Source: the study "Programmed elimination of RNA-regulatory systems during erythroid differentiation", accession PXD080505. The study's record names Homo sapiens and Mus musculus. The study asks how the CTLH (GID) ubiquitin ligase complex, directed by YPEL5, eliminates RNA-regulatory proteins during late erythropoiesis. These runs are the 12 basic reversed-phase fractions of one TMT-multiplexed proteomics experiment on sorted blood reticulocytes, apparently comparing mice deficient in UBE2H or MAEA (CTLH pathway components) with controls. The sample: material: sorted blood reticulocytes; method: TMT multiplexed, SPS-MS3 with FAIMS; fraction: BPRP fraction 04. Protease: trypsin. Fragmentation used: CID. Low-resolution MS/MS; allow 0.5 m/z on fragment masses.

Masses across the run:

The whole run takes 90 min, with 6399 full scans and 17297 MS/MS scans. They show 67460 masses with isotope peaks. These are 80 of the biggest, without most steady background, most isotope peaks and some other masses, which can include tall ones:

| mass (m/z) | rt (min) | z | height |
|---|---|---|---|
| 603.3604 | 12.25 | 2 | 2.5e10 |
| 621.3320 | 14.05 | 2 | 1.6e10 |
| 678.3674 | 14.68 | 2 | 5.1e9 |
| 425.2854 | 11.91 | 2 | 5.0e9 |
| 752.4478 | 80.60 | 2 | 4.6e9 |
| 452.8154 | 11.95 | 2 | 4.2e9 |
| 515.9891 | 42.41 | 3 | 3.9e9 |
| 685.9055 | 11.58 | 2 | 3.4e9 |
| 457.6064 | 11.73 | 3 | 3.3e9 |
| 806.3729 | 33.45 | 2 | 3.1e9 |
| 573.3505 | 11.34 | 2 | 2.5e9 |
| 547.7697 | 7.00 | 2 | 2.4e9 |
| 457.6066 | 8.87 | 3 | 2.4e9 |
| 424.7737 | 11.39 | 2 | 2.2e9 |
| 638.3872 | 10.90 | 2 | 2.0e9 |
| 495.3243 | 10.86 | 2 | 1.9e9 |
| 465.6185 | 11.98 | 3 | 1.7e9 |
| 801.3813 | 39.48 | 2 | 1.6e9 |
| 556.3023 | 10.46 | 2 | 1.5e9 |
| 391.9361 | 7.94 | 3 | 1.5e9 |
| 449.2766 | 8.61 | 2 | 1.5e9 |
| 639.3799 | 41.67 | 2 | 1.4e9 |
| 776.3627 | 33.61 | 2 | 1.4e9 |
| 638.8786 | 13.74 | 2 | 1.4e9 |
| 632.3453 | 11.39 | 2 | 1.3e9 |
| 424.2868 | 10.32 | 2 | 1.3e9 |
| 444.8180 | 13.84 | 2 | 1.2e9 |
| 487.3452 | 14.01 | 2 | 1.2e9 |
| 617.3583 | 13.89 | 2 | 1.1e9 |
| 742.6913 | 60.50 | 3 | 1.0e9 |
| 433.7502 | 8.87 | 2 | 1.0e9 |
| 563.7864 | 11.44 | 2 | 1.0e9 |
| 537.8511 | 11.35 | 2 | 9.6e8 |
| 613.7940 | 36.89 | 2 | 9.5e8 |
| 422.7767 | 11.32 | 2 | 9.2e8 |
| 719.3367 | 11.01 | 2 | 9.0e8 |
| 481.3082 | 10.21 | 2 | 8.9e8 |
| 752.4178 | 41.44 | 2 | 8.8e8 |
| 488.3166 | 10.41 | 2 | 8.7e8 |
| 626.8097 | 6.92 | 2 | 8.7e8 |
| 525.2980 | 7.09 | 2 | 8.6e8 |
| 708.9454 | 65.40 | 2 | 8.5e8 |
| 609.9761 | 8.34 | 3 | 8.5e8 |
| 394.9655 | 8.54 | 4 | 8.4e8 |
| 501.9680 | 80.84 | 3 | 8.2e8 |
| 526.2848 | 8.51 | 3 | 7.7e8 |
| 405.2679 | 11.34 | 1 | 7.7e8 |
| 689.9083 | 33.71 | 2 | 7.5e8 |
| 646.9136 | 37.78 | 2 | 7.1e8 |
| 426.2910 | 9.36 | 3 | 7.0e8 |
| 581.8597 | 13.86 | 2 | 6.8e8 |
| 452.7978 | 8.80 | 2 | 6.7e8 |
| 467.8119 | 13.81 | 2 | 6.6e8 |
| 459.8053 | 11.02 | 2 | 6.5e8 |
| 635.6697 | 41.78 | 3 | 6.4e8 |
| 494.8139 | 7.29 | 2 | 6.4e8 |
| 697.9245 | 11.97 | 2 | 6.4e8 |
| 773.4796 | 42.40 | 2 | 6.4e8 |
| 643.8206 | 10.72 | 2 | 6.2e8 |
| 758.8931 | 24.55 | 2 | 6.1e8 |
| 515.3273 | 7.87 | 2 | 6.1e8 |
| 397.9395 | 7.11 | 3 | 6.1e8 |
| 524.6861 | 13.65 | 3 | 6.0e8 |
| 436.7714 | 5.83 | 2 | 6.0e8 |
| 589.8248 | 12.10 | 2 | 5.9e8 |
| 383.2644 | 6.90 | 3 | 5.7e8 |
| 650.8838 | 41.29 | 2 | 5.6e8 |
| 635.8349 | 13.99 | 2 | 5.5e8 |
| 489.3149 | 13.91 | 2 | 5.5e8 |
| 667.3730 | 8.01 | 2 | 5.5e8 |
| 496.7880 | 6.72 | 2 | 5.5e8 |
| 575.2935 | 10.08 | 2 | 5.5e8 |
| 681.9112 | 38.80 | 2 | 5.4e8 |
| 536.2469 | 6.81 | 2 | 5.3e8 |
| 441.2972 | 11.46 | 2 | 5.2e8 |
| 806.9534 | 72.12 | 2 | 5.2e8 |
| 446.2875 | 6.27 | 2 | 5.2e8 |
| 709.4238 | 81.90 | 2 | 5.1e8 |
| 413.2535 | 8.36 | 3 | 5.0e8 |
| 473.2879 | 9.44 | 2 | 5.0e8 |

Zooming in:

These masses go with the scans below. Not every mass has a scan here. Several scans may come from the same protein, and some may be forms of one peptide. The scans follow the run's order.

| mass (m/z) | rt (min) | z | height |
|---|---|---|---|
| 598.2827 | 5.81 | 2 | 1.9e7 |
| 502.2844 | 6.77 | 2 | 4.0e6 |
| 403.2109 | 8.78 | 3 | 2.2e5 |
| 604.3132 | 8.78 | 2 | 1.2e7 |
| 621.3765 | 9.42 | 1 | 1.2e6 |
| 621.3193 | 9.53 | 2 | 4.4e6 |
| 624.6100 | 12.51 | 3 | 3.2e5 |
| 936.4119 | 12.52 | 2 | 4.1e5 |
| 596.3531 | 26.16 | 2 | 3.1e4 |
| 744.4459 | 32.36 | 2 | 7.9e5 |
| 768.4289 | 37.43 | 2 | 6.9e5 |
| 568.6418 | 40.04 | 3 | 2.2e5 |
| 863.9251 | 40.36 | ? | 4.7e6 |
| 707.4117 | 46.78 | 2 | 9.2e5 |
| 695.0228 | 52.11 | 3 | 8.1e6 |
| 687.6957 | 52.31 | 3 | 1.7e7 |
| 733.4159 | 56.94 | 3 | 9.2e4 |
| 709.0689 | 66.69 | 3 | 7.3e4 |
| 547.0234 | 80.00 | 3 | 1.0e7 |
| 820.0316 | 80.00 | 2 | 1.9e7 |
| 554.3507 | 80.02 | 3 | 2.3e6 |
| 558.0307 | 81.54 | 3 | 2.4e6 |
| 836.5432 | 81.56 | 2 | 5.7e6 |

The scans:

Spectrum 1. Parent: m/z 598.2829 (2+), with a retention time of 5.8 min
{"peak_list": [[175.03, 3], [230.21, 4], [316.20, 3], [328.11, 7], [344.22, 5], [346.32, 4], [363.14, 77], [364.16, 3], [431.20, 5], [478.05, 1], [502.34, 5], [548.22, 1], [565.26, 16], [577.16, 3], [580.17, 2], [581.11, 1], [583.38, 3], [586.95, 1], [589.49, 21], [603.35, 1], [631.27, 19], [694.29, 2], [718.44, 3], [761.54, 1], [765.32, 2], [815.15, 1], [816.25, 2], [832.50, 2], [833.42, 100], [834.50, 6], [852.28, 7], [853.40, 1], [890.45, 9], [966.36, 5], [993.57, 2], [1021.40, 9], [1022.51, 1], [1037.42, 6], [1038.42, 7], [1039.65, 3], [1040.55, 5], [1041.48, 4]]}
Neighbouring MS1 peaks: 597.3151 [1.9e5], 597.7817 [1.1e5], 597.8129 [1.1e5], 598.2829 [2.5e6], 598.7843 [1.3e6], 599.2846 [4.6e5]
Proposed sequence: (+229.16)-NSAESDGMR
How sure: 99%
Source protein: Xaa-Pro aminopeptidase 1 (Xpnpep1, Q6P1B1)
Peak annotations:
* 175.03 = y1
* 316.20 = a1
* 344.22 = b1
* 363.14 = y3
* 364.16 = y3 M+1
* 431.20 = b2
* 502.34 = b3
* 565.26 = y5
* 589.49 = precursor-18(2+)
* 631.27 = b4
* 718.44 = b5
* 765.32 = y7
* 816.25 = b6-17
* 833.42 = b6
* 834.50 = b6 M+1
* 852.28 = y8
* 853.40 = y8 M+1
* 890.45 = b7
* 1021.40 = b8
* 1022.51 = b8 M+1

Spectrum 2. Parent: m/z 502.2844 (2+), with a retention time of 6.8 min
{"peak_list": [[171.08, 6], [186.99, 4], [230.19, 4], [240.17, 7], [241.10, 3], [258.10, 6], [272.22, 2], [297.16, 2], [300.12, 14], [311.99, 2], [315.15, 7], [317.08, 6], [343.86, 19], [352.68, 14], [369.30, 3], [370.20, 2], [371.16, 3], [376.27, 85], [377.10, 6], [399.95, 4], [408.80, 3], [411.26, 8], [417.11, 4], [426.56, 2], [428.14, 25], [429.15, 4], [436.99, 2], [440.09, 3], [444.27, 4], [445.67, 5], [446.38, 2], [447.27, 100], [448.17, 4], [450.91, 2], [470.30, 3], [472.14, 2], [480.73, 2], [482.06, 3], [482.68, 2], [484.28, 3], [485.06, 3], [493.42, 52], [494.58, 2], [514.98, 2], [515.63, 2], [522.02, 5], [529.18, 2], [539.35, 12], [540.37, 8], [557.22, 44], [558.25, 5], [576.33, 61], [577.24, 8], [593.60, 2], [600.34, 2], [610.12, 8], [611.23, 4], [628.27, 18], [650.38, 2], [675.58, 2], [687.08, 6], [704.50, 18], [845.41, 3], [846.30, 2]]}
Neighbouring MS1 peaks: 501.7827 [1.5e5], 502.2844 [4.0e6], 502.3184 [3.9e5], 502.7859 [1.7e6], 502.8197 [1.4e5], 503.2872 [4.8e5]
Proposed sequence: LGEQEAK(+229.16)
How sure: 99%
Source protein: Importin subunit alpha-5 (Kpna1, Q60960)
Peak annotations:
* 171.08 = b2
* 272.22 = a3
* 300.12 = b3
* 343.86 = y4-18(2+)
* 352.68 = y4(2+)
* 376.27 = y1
* 377.10 = y1 M+1
* 428.14 = b4
* 429.15 = b4 M+1
* 445.67 = y6(2+)
* 447.27 = y2
* 448.17 = y2 M+1
* 493.42 = precursor-18(2+)
* 539.35 = b5-18
* 557.22 = b5
* 576.33 = y3
* 577.24 = y3 M+1
* 610.12 = b6-18
* 628.27 = b6
* 704.50 = y4

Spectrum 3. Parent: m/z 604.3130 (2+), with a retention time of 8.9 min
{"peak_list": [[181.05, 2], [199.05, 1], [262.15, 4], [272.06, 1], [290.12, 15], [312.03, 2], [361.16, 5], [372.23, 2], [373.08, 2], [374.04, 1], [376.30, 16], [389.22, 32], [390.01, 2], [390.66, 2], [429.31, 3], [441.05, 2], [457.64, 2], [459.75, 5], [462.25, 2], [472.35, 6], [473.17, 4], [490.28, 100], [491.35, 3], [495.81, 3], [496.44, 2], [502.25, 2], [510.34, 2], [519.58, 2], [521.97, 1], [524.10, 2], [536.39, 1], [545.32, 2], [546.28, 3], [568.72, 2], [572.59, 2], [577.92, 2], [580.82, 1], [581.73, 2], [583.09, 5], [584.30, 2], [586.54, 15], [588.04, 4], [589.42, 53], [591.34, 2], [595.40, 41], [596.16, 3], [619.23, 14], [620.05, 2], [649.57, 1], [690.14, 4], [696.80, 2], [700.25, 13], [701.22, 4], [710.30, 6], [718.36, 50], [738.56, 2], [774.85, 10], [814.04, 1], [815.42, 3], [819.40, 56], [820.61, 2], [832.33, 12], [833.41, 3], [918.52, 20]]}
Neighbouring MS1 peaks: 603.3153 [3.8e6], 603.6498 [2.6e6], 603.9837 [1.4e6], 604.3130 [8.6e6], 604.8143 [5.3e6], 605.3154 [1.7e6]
Proposed sequence: C(+57.02)EVTEVNK(+229.16)
How sure: 99%
Source protein: Activator of 90 kDa heat shock protein ATPase homolog 1 (Ahsa1, Q8BK64)
Peak annotations:
* 262.15 = a2
* 290.12 = b2
* 361.16 = a3
* 376.30 = y1
* 389.22 = b3
* 459.75 = y6(2+)
* 472.35 = y2-18
* 490.28 = y2
* 491.35 = y2 M+1
* 589.42 = y3
* 595.40 = precursor-18(2+)
* 619.23 = b5
* 620.05 = b5 M+1
* 700.25 = b6-18
* 701.22 = b6-18 M+1
* 718.36 = y4
* 815.42 = b7-17
* 819.40 = y5
* 832.33 = b7
* 833.41 = b7 M+1
* 918.52 = y6

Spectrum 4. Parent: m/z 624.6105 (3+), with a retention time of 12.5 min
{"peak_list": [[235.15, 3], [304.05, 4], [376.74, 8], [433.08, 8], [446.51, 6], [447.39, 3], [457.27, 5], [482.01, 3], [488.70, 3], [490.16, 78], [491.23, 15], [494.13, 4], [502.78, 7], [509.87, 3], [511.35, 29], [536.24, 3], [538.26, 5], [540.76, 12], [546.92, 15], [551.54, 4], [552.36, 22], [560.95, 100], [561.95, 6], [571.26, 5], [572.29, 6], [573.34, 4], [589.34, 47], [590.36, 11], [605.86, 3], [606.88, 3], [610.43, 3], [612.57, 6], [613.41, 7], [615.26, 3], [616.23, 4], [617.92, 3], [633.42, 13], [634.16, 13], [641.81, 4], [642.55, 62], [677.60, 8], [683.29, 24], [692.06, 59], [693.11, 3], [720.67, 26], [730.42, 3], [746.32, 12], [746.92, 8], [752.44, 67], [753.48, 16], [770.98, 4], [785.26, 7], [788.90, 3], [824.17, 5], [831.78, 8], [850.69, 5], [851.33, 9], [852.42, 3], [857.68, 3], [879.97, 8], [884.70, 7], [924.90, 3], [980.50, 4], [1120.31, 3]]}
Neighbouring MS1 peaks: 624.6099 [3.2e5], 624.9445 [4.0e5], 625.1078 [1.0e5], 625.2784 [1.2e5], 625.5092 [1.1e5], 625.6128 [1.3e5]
Proposed sequence: NGC(+57.02)RPFC(+57.02)EVYVGEER
How sure: 99%
Source protein: Cyclin-G-associated kinase (Gak, Q99KY4)
Peak annotations:
* 433.08 = y3
* 490.16 = y4
* 491.23 = y4 M+1
* 511.35 = b8(2+)
* 560.95 = b9(2+)
* 589.34 = y5
* 590.36 = y5 M+1
* 633.42 = b10-18(2+)
* 642.55 = b10(2+)
* 683.29 = b11-17(2+) or b11-18(2+)
* 692.06 = b11(2+)
* 720.67 = b12(2+)
* 752.44 = y6
* 753.48 = y6 M+1
* 770.98 = y12(2+)
* 851.33 = y7
* 852.42 = y7 M+1
* 980.50 = y8
* 1120.31 = b9

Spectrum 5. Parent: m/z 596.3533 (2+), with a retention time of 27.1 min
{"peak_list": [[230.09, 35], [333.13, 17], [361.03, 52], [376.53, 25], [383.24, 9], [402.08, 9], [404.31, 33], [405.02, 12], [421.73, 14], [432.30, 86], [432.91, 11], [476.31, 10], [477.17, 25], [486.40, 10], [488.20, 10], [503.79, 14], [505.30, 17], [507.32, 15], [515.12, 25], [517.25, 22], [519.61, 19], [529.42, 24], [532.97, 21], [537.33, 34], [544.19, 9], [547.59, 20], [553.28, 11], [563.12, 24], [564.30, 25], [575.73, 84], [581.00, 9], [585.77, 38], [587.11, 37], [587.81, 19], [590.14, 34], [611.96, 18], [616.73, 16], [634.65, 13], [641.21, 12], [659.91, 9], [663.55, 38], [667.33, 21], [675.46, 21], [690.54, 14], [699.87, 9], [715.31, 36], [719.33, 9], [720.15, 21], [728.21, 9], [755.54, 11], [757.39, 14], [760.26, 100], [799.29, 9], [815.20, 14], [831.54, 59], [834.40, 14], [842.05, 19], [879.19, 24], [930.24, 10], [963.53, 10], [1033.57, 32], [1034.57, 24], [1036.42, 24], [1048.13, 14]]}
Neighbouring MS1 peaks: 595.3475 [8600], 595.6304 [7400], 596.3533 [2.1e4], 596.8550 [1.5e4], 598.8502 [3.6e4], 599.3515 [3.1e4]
Proposed sequence: (+229.16)-MAPMVGK(+229.16)
How sure: 90%
Source protein: Serine/threonine-protein phosphatase 4 regulatory subunit 1 (Ppp4r1, Q8K2V1)
Peak annotations:
* 333.13 = a1
* 361.03 = b1
* 404.31 = a2
* 432.30 = b2
* 529.42 = b3
* 587.11 = precursor-18(2+)
* 663.55 = y4
* 760.26 = y5
* 831.54 = y6

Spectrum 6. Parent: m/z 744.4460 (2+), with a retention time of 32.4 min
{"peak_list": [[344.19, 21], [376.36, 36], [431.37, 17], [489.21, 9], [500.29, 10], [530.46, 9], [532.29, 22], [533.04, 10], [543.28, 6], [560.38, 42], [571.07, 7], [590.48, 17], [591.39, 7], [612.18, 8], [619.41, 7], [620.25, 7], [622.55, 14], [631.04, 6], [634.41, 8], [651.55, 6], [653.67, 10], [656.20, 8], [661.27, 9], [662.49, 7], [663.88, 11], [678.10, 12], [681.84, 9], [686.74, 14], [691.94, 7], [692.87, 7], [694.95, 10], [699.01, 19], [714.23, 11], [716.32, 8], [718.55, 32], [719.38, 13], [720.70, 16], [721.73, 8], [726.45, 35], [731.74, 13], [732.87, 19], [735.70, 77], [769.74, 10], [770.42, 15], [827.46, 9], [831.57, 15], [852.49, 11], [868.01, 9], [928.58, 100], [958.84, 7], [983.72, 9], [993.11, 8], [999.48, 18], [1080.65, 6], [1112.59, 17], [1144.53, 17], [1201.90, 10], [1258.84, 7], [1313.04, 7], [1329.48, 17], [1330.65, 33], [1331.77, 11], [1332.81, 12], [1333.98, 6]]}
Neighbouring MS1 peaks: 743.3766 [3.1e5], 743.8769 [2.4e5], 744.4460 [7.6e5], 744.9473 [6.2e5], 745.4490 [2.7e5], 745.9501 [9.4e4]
Proposed sequence: (+229.16)-NSEPLGATIK(+229.16)
How sure: 99%
Source protein: MAGUK p55 subfamily member 7 (Mpp7, Q8BVD5)
Peak annotations:
* 344.19 = b1
* 376.36 = y1
* 431.37 = b2
* 489.21 = y2
* 532.29 = a3
* 543.28 = b3-17
* 560.38 = b3
* 590.48 = y3
* 591.39 = y3 M+1
* 661.27 = y4
* 718.55 = y5
* 719.38 = y5 M+1
* 735.70 = precursor-18(2+)
* 770.42 = b5
* 827.46 = b6
* 831.57 = y6
* 928.58 = y7
* 999.48 = b8
* 1112.59 = b9
* 1144.53 = y9

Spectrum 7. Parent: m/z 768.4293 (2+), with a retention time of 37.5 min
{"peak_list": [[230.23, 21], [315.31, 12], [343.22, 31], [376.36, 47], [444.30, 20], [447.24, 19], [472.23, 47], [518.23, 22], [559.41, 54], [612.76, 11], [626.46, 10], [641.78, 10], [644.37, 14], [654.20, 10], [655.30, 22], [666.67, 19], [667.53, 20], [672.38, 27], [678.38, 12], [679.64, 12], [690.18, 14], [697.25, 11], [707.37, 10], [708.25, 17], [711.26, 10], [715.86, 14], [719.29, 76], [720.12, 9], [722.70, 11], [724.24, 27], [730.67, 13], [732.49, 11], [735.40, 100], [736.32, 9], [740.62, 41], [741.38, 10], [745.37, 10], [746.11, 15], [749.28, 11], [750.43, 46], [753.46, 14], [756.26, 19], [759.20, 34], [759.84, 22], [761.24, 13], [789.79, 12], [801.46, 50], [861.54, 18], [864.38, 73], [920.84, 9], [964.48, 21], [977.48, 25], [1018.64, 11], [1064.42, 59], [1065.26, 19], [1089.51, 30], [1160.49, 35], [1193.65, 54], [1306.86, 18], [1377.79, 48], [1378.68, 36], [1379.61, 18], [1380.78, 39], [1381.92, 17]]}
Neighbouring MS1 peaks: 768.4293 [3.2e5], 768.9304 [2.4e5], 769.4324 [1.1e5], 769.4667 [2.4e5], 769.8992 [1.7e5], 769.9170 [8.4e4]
Proposed sequence: (+229.16)-LESLEGC(+57.02)AAK(+229.16)
How sure: 99%
Source protein: Serine/threonine-protein phosphatase 4 regulatory subunit 1 (Ppp4r1, Q8K2V1)
Peak annotations:
* 315.31 = a1
* 343.22 = b1
* 376.36 = y1
* 444.30 = a2
* 447.24 = y2
* 472.23 = b2
* 518.23 = y3
* 559.41 = b3
* 644.37 = a4
* 672.38 = b4
* 678.38 = y4
* 735.40 = y5
* 736.32 = y5 M+1
* 759.20 = precursor-18(2+)
* 801.46 = b5
* 864.38 = y6
* 977.48 = y7
* 1064.42 = y8
* 1065.26 = y8 M+1
* 1089.51 = b8
* 1160.49 = b9
* 1193.65 = y9

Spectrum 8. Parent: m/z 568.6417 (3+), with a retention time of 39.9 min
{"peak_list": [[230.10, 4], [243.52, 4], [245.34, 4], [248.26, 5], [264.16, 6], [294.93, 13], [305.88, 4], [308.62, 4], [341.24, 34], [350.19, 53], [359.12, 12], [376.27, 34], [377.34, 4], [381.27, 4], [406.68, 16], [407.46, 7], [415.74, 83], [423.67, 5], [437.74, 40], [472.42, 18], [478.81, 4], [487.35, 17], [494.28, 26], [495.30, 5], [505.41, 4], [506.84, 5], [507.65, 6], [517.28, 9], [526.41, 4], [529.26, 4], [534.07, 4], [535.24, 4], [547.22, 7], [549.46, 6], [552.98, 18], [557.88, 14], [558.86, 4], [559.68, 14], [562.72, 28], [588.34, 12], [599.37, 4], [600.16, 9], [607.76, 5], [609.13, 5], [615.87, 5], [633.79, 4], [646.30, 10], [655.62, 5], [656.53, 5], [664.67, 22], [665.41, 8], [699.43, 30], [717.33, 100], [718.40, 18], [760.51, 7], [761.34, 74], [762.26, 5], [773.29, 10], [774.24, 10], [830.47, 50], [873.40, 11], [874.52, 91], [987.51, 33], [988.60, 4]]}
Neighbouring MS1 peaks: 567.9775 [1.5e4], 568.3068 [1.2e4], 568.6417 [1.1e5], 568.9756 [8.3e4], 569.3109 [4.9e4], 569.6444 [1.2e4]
Proposed sequence: (+229.16)-SEAEDILET(-18.01)EK(+229.16)
How sure: 70%
Next best: (+229.16)-SEAEDILETE(-18.01)K(+229.16) (15%)
Source protein: Plasminogen receptor (KT) (Plgrkt, Q9D3P8)
Peak annotations for the leading candidate:
* 294.93 = y3(2+)
* 359.12 = y4(2+) or y1-17
* 376.27 = y1
* 377.34 = y1 M+1
* 381.27 = b5(2+)
* 406.68 = y5-18(2+)
* 415.74 = y5(2+)
* 437.74 = b6(2+)
* 472.42 = y6(2+)
* 487.35 = y2-18
* 494.28 = b7(2+)
* 505.41 = y2
* 517.28 = b3
* 562.72 = precursor-18(3+)
* 588.34 = y3
* 600.16 = b9(2+)
* 646.30 = b4
* 664.67 = b10(2+)
* 717.33 = y4
* 718.40 = y4 M+1
* 761.34 = b5
* 762.26 = b5 M+1
* 830.47 = y5
* 874.52 = b6
* 987.51 = b7
* 988.60 = b7 M+1

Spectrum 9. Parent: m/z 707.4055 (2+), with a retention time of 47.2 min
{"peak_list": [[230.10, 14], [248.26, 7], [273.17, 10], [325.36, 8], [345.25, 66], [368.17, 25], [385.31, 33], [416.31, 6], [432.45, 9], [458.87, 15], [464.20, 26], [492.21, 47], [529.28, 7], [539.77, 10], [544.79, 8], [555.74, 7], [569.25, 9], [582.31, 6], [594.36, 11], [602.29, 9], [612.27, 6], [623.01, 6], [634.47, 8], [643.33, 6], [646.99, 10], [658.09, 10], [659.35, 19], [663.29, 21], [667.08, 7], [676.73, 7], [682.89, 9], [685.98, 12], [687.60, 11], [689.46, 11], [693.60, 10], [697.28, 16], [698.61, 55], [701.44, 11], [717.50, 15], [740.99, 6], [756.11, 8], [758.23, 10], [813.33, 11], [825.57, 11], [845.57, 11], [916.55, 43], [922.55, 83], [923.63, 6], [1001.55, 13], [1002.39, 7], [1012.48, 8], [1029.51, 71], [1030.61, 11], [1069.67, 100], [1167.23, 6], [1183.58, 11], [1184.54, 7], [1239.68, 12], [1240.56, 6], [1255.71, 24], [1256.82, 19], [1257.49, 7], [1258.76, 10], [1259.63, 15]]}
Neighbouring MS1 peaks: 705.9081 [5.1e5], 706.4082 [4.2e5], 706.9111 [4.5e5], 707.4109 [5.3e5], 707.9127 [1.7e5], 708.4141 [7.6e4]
Proposed sequence: (+229.16)-DFPQQAIPLR
How sure: 99%
Source protein: Tripartite motif-containing protein 10 (Trim10, Q9WUH5)
Peak annotations:
* 345.25 = b1
* 368.17 = y3-17
* 385.31 = y3
* 464.20 = a2
* 492.21 = b2
* 689.46 = a4
* 698.61 = precursor-18(2+)
* 717.50 = b4
* 825.57 = y7
* 845.57 = b5
* 916.55 = b6
* 922.55 = y8
* 923.63 = y8 M+1
* 1001.55 = a7
* 1012.48 = b7-17
* 1029.51 = b7
* 1030.61 = b7 M+1
* 1069.67 = y9
* 1239.68 = b9
* 1240.56 = b9 M+1

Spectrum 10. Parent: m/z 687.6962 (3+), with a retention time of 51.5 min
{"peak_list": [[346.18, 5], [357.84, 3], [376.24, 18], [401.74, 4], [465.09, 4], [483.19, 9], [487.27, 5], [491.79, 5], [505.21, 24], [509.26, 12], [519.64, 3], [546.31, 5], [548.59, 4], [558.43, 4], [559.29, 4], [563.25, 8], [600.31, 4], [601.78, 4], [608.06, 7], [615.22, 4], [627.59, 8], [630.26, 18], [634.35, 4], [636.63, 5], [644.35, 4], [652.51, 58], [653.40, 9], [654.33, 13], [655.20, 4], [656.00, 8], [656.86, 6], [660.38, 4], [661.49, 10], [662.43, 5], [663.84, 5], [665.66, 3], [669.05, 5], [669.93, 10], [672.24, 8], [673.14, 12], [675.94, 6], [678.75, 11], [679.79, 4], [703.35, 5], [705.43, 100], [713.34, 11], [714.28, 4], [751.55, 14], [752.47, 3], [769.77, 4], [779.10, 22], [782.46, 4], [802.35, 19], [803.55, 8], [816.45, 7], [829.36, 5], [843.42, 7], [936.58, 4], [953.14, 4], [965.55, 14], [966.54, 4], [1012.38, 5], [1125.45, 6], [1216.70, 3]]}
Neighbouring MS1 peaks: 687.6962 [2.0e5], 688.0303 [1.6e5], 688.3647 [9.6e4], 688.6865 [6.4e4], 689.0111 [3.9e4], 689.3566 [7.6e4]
Proposed sequence: (+229.16)-SSGEIVYC(+57.02)GQVFEK(+229.16)
How sure: 99%
Source protein: Large ribosomal subunit protein eL20 (Rpl18a, P62717)
Peak annotations:
* 376.24 = y1 or a2
* 483.19 = b7(2+)
* 487.27 = y2-18
* 505.21 = y2
* 563.25 = b8(2+)
* 630.26 = y8(2+)
* 634.35 = y3-18
* 652.51 = y3
* 653.40 = y3 M+1
* 656.00 = b10(2+)
* 703.35 = b5
* 705.43 = b11(2+)
* 751.55 = y4
* 752.47 = y4 M+1
* 779.10 = b12(2+)
* 802.35 = b6
* 803.55 = b6 M+1
* 843.42 = b13(2+)
* 936.58 = y6
* 965.55 = b7
* 966.54 = b7 M+1
* 1125.45 = b8

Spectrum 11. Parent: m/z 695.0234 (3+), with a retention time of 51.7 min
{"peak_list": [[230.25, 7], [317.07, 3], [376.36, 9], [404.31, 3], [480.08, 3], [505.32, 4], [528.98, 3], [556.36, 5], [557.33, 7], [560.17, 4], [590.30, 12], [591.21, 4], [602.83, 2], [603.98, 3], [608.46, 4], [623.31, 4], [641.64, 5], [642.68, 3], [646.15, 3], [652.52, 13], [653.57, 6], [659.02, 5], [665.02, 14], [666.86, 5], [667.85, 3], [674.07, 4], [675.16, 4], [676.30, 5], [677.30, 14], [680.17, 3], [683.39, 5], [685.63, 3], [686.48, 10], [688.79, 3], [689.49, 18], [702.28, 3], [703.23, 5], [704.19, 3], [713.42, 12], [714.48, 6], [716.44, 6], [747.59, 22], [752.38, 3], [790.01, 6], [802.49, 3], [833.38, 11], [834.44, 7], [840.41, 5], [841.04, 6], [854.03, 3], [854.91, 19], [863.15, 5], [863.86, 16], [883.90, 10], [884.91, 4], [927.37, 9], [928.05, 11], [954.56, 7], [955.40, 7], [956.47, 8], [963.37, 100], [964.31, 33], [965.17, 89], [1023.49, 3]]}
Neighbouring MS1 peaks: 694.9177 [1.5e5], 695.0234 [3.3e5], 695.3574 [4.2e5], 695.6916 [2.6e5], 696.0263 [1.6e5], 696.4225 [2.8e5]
Proposed sequence: (+229.16)-SSGEIVYC(+57.02)GQVFEK(+229.16) with a sodium ion in place of a proton (+21.982 Da); the site is not settled
How sure: 90%
Source protein: Large ribosomal subunit protein eL20 (Rpl18a, P62717)
Peak annotations:
* 317.07 = b1
* 376.36 = y1
* 404.31 = b2
* 590.30 = b4
* 591.21 = b4 M+1
* 703.23 = b5
* 747.59 = y10(2+)
* 802.49 = b6
* 840.41 = y12(2+)
* 883.90 = y13(2+)

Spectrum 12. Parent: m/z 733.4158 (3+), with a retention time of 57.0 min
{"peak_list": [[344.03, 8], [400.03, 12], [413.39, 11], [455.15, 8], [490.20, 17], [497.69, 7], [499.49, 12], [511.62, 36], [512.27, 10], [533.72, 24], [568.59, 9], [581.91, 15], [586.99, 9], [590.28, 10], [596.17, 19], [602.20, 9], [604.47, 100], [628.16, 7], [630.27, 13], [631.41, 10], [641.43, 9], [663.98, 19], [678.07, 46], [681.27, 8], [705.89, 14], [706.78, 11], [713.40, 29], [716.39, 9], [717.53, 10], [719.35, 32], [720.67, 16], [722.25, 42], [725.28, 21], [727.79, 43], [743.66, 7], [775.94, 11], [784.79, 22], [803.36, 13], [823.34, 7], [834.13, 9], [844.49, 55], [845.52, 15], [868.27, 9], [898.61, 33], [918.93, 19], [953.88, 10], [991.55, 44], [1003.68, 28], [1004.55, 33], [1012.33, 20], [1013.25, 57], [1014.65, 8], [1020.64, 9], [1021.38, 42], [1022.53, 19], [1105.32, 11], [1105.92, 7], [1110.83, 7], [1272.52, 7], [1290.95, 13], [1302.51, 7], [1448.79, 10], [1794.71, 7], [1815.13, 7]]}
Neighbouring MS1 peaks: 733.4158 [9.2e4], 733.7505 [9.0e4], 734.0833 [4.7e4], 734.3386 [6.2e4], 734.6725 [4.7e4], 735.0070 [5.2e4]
Proposed sequence: (+229.16)-K(+229.16)YGTNANFTLVQLDR
How sure: 99%
Source protein: IgE-binding protein (Iap, P03975)
Peak annotations:
* 455.15 = b4(2+)
* 511.62 = b5(2+)
* 604.47 = b7(2+)
* 630.27 = y5
* 678.07 = b8(2+)
* 719.35 = b9-18(2+)
* 722.25 = a2
* 725.28 = y13(2+) or y6-18
* 727.79 = precursor-18(3+)
* 743.66 = y6
* 775.94 = b10-18(2+)
* 784.79 = b10(2+)
* 844.49 = y7
* 845.52 = y7 M+1
* 898.61 = b12(2+)
* 991.55 = y8
* 1003.68 = b14-18(2+)
* 1004.55 = b5-18
* 1272.52 = y11-18
* 1448.79 = y13

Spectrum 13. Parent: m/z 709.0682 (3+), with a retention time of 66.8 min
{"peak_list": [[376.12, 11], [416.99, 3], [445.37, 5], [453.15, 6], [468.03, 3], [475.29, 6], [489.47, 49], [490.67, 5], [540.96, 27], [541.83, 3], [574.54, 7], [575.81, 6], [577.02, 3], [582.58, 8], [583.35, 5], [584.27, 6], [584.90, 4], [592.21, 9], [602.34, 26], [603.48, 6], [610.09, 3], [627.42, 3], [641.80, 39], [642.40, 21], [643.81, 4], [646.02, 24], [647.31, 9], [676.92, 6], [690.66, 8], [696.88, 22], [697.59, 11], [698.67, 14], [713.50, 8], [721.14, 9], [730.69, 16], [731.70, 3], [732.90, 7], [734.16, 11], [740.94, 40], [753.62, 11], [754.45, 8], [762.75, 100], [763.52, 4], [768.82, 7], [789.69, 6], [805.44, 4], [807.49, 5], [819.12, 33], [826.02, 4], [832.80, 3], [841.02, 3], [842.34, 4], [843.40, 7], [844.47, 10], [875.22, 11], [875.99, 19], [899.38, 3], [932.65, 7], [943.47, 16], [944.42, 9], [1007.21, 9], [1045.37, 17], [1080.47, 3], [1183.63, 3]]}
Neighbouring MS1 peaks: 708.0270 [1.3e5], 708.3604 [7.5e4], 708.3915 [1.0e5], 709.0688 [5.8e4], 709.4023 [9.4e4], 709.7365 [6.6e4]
Proposed sequence: (+229.16)-VDSDSPLHSDLQILK(+229.16)
How sure: 99%
Source protein: Ubiquitin-conjugating enzyme E2 Q2 (Ube2q2, Q8K2Z8)
Peak annotations:
* 376.12 = y1
* 489.47 = y2
* 490.67 = y2 M+1
* 540.96 = b8(2+)
* 592.21 = y8(2+)
* 602.34 = y3
* 603.48 = y3 M+1
* 641.80 = b10(2+)
* 646.02 = b4
* 696.88 = y10(2+)
* 698.67 = b11(2+)
* 713.50 = y4-17
* 740.94 = y11(2+)
* 762.75 = b12(2+)
* 819.12 = b13(2+)
* 843.40 = y5
* 875.22 = b14(2+)
* 943.47 = b7
* 944.42 = b7 M+1
* 1045.37 = y7
* 1080.47 = b8

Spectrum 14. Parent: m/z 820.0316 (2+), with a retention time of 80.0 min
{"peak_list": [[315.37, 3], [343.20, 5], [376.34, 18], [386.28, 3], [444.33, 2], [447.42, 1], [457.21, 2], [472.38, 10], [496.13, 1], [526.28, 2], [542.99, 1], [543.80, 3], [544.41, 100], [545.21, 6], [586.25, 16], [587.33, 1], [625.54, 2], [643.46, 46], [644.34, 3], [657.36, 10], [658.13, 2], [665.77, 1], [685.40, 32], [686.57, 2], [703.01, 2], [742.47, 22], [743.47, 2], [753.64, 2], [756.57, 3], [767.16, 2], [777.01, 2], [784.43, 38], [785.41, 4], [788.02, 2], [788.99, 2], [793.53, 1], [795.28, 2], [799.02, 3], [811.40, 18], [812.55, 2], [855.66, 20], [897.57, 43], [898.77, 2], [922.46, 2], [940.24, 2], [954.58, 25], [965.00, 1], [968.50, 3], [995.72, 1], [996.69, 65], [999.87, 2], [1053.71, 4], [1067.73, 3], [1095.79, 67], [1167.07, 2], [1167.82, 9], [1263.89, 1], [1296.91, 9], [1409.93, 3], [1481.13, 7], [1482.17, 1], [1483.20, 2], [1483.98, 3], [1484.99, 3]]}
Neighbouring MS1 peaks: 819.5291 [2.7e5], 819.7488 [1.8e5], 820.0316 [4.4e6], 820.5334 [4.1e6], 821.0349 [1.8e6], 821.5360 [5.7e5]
Proposed sequence: (+229.16)-IENVVLVVPAK(+229.16)
How sure: 99%
Source protein: Xaa-Pro aminopeptidase 1 (Xpnpep1, Q6P1B1)
Peak annotations:
* 315.37 = a1
* 343.20 = b1
* 376.34 = y1
* 444.33 = a2
* 472.38 = b2
* 544.41 = y3
* 586.25 = b3
* 587.33 = b3 M+1
* 625.54 = y4-18
* 643.46 = y4
* 644.34 = y4 M+1
* 657.36 = a4
* 685.40 = b4
* 686.57 = b4 M+1
* 742.47 = y5
* 743.47 = y5 M+1
* 756.57 = a5
* 784.43 = b5
* 785.41 = b5 M+1
* 811.40 = precursor-18(2+)
* 855.66 = y6
* 897.57 = b6
* 954.58 = y7
* 996.69 = b7
* 1053.71 = y8
* 1067.73 = a8
* 1095.79 = b8
* 1167.82 = y9
* 1296.91 = y10

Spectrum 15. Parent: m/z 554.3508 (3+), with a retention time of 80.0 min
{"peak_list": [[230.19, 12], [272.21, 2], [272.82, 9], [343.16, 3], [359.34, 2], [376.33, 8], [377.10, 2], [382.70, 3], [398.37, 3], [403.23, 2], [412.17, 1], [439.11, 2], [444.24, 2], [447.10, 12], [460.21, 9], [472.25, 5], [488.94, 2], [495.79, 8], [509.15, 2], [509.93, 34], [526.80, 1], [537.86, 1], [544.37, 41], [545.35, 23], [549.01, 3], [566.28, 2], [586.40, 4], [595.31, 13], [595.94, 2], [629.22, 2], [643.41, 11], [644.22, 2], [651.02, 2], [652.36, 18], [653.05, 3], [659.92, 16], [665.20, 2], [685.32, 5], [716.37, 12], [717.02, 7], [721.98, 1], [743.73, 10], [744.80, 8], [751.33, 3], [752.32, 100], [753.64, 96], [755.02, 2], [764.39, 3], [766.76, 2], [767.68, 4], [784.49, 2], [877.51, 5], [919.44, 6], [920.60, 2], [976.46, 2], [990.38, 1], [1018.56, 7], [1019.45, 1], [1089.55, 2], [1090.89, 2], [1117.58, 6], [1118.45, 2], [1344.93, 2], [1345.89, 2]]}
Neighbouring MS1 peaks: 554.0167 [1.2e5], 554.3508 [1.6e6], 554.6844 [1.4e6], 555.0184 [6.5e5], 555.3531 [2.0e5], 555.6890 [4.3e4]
Proposed sequence: no reliable match

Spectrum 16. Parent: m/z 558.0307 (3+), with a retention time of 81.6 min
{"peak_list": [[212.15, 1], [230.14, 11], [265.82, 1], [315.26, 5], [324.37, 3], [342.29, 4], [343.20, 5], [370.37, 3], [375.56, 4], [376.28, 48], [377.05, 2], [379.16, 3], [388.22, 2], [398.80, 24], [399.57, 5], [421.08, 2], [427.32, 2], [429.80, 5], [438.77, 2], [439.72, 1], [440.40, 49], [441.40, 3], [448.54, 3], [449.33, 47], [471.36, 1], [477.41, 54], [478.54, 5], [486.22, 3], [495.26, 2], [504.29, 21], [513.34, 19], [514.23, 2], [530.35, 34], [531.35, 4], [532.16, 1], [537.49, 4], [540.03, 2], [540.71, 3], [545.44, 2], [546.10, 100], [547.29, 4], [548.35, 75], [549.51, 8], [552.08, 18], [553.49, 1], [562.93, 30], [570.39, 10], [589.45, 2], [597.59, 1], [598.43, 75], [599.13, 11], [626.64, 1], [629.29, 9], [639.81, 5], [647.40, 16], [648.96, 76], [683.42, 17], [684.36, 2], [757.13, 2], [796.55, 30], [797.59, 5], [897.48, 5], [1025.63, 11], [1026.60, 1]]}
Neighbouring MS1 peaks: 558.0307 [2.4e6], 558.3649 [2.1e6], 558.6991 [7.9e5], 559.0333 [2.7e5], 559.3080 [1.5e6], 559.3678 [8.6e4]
Proposed sequence: (+229.16)-IQVLLTQVATK(+229.16)
How sure: 99%
Source protein: Tripartite motif-containing protein 10 (Trim10, Q9WUH5)
Peak annotations:
* 315.26 = a1
* 324.37 = y4(2+)
* 343.20 = b1
* 376.28 = y1
* 388.22 = y5(2+)
* 398.80 = b5(2+)
* 429.80 = y6-18(2+)
* 440.40 = b6-18(2+)
* 449.33 = b6(2+)
* 477.41 = y2
* 478.54 = y2 M+1
* 504.29 = b7-18(2+)
* 513.34 = b7(2+)
* 530.35 = y3-18
* 548.35 = y3
* 549.51 = y3 M+1
* 562.93 = b8(2+)
* 570.39 = b3
* 598.43 = b9(2+)
* 647.40 = y4
* 648.96 = b10(2+)
* 683.42 = b4
* 684.36 = b4 M+1
* 796.55 = b5
* 797.59 = b5 M+1
* 897.48 = b6
* 1025.63 = b7
* 1026.60 = b7 M+1

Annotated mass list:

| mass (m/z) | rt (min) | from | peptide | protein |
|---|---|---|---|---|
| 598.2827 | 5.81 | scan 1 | (+229.16)-NSAESDGMR | Xpnpep1 |
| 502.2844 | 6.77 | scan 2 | LGEQEAK(+229.16) | Kpna1 |
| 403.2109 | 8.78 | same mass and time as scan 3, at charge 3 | C(+57.02)EVTEVNK(+229.16) | Ahsa1 |
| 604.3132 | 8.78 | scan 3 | C(+57.02)EVTEVNK(+229.16) | Ahsa1 |
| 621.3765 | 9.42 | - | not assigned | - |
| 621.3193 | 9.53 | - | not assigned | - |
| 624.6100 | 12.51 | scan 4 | NGC(+57.02)RPFC(+57.02)EVYVGEER | Gak |
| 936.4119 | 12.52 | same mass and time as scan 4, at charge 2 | NGC(+57.02)RPFC(+57.02)EVYVGEER | Gak |
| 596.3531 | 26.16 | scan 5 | (+229.16)-MAPMVGK(+229.16) | Ppp4r1 |
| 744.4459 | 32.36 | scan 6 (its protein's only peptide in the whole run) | (+229.16)-NSEPLGATIK(+229.16) | Mpp7 (rests on one peptide) |
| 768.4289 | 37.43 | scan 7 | (+229.16)-LESLEGC(+57.02)AAK(+229.16) | Ppp4r1 |
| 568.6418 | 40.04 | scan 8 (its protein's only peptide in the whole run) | (+229.16)-SEAEDILET(-18.01)EK(+229.16) (site uncertain) | Plgrkt (rests on one peptide) |
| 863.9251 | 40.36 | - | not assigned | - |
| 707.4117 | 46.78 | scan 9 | (+229.16)-DFPQQAIPLR | Trim10 |
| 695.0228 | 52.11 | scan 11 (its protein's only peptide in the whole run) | (+229.16)-SSGEIVYC(+57.02)GQVFEK(+229.16) plus a sodium ion in place of a proton (+21.982 Da), site not determined | Rpl18a (rests on one peptide) |
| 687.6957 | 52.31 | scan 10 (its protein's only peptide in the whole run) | (+229.16)-SSGEIVYC(+57.02)GQVFEK(+229.16) | Rpl18a (rests on one peptide) |
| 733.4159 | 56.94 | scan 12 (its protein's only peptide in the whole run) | (+229.16)-K(+229.16)YGTNANFTLVQLDR | Iap (rests on one peptide) |
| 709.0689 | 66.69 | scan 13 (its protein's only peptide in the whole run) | (+229.16)-VDSDSPLHSDLQILK(+229.16) | Ube2q2 (rests on one peptide) |
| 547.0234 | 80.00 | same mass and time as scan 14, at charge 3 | (+229.16)-IENVVLVVPAK(+229.16) | Xpnpep1 |
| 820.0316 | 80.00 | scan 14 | (+229.16)-IENVVLVVPAK(+229.16) | Xpnpep1 |
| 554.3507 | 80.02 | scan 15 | not assigned | - |
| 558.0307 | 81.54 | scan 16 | (+229.16)-IQVLLTQVATK(+229.16) | Trim10 |
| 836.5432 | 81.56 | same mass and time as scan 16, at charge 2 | (+229.16)-IQVLLTQVATK(+229.16) | Trim10 |

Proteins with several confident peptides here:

- Scans 1 and 14: 2 peptides of Xaa-Pro aminopeptidase 1 (Xpnpep1, Q6P1B1). These scans cover residues 323-331 and 536-546 of its 623 residues.
- Scans 5 and 7: 2 peptides of Serine/threonine-protein phosphatase 4 regulatory subunit 1 (Ppp4r1, Q8K2V1). These scans cover residues 200-206 and 379-388 of its 951 residues.
- Scans 9 and 16: 2 peptides of Tripartite motif-containing protein 10 (Trim10, Q9WUH5). These scans cover residues 171-181 and 282-291 of its 489 residues.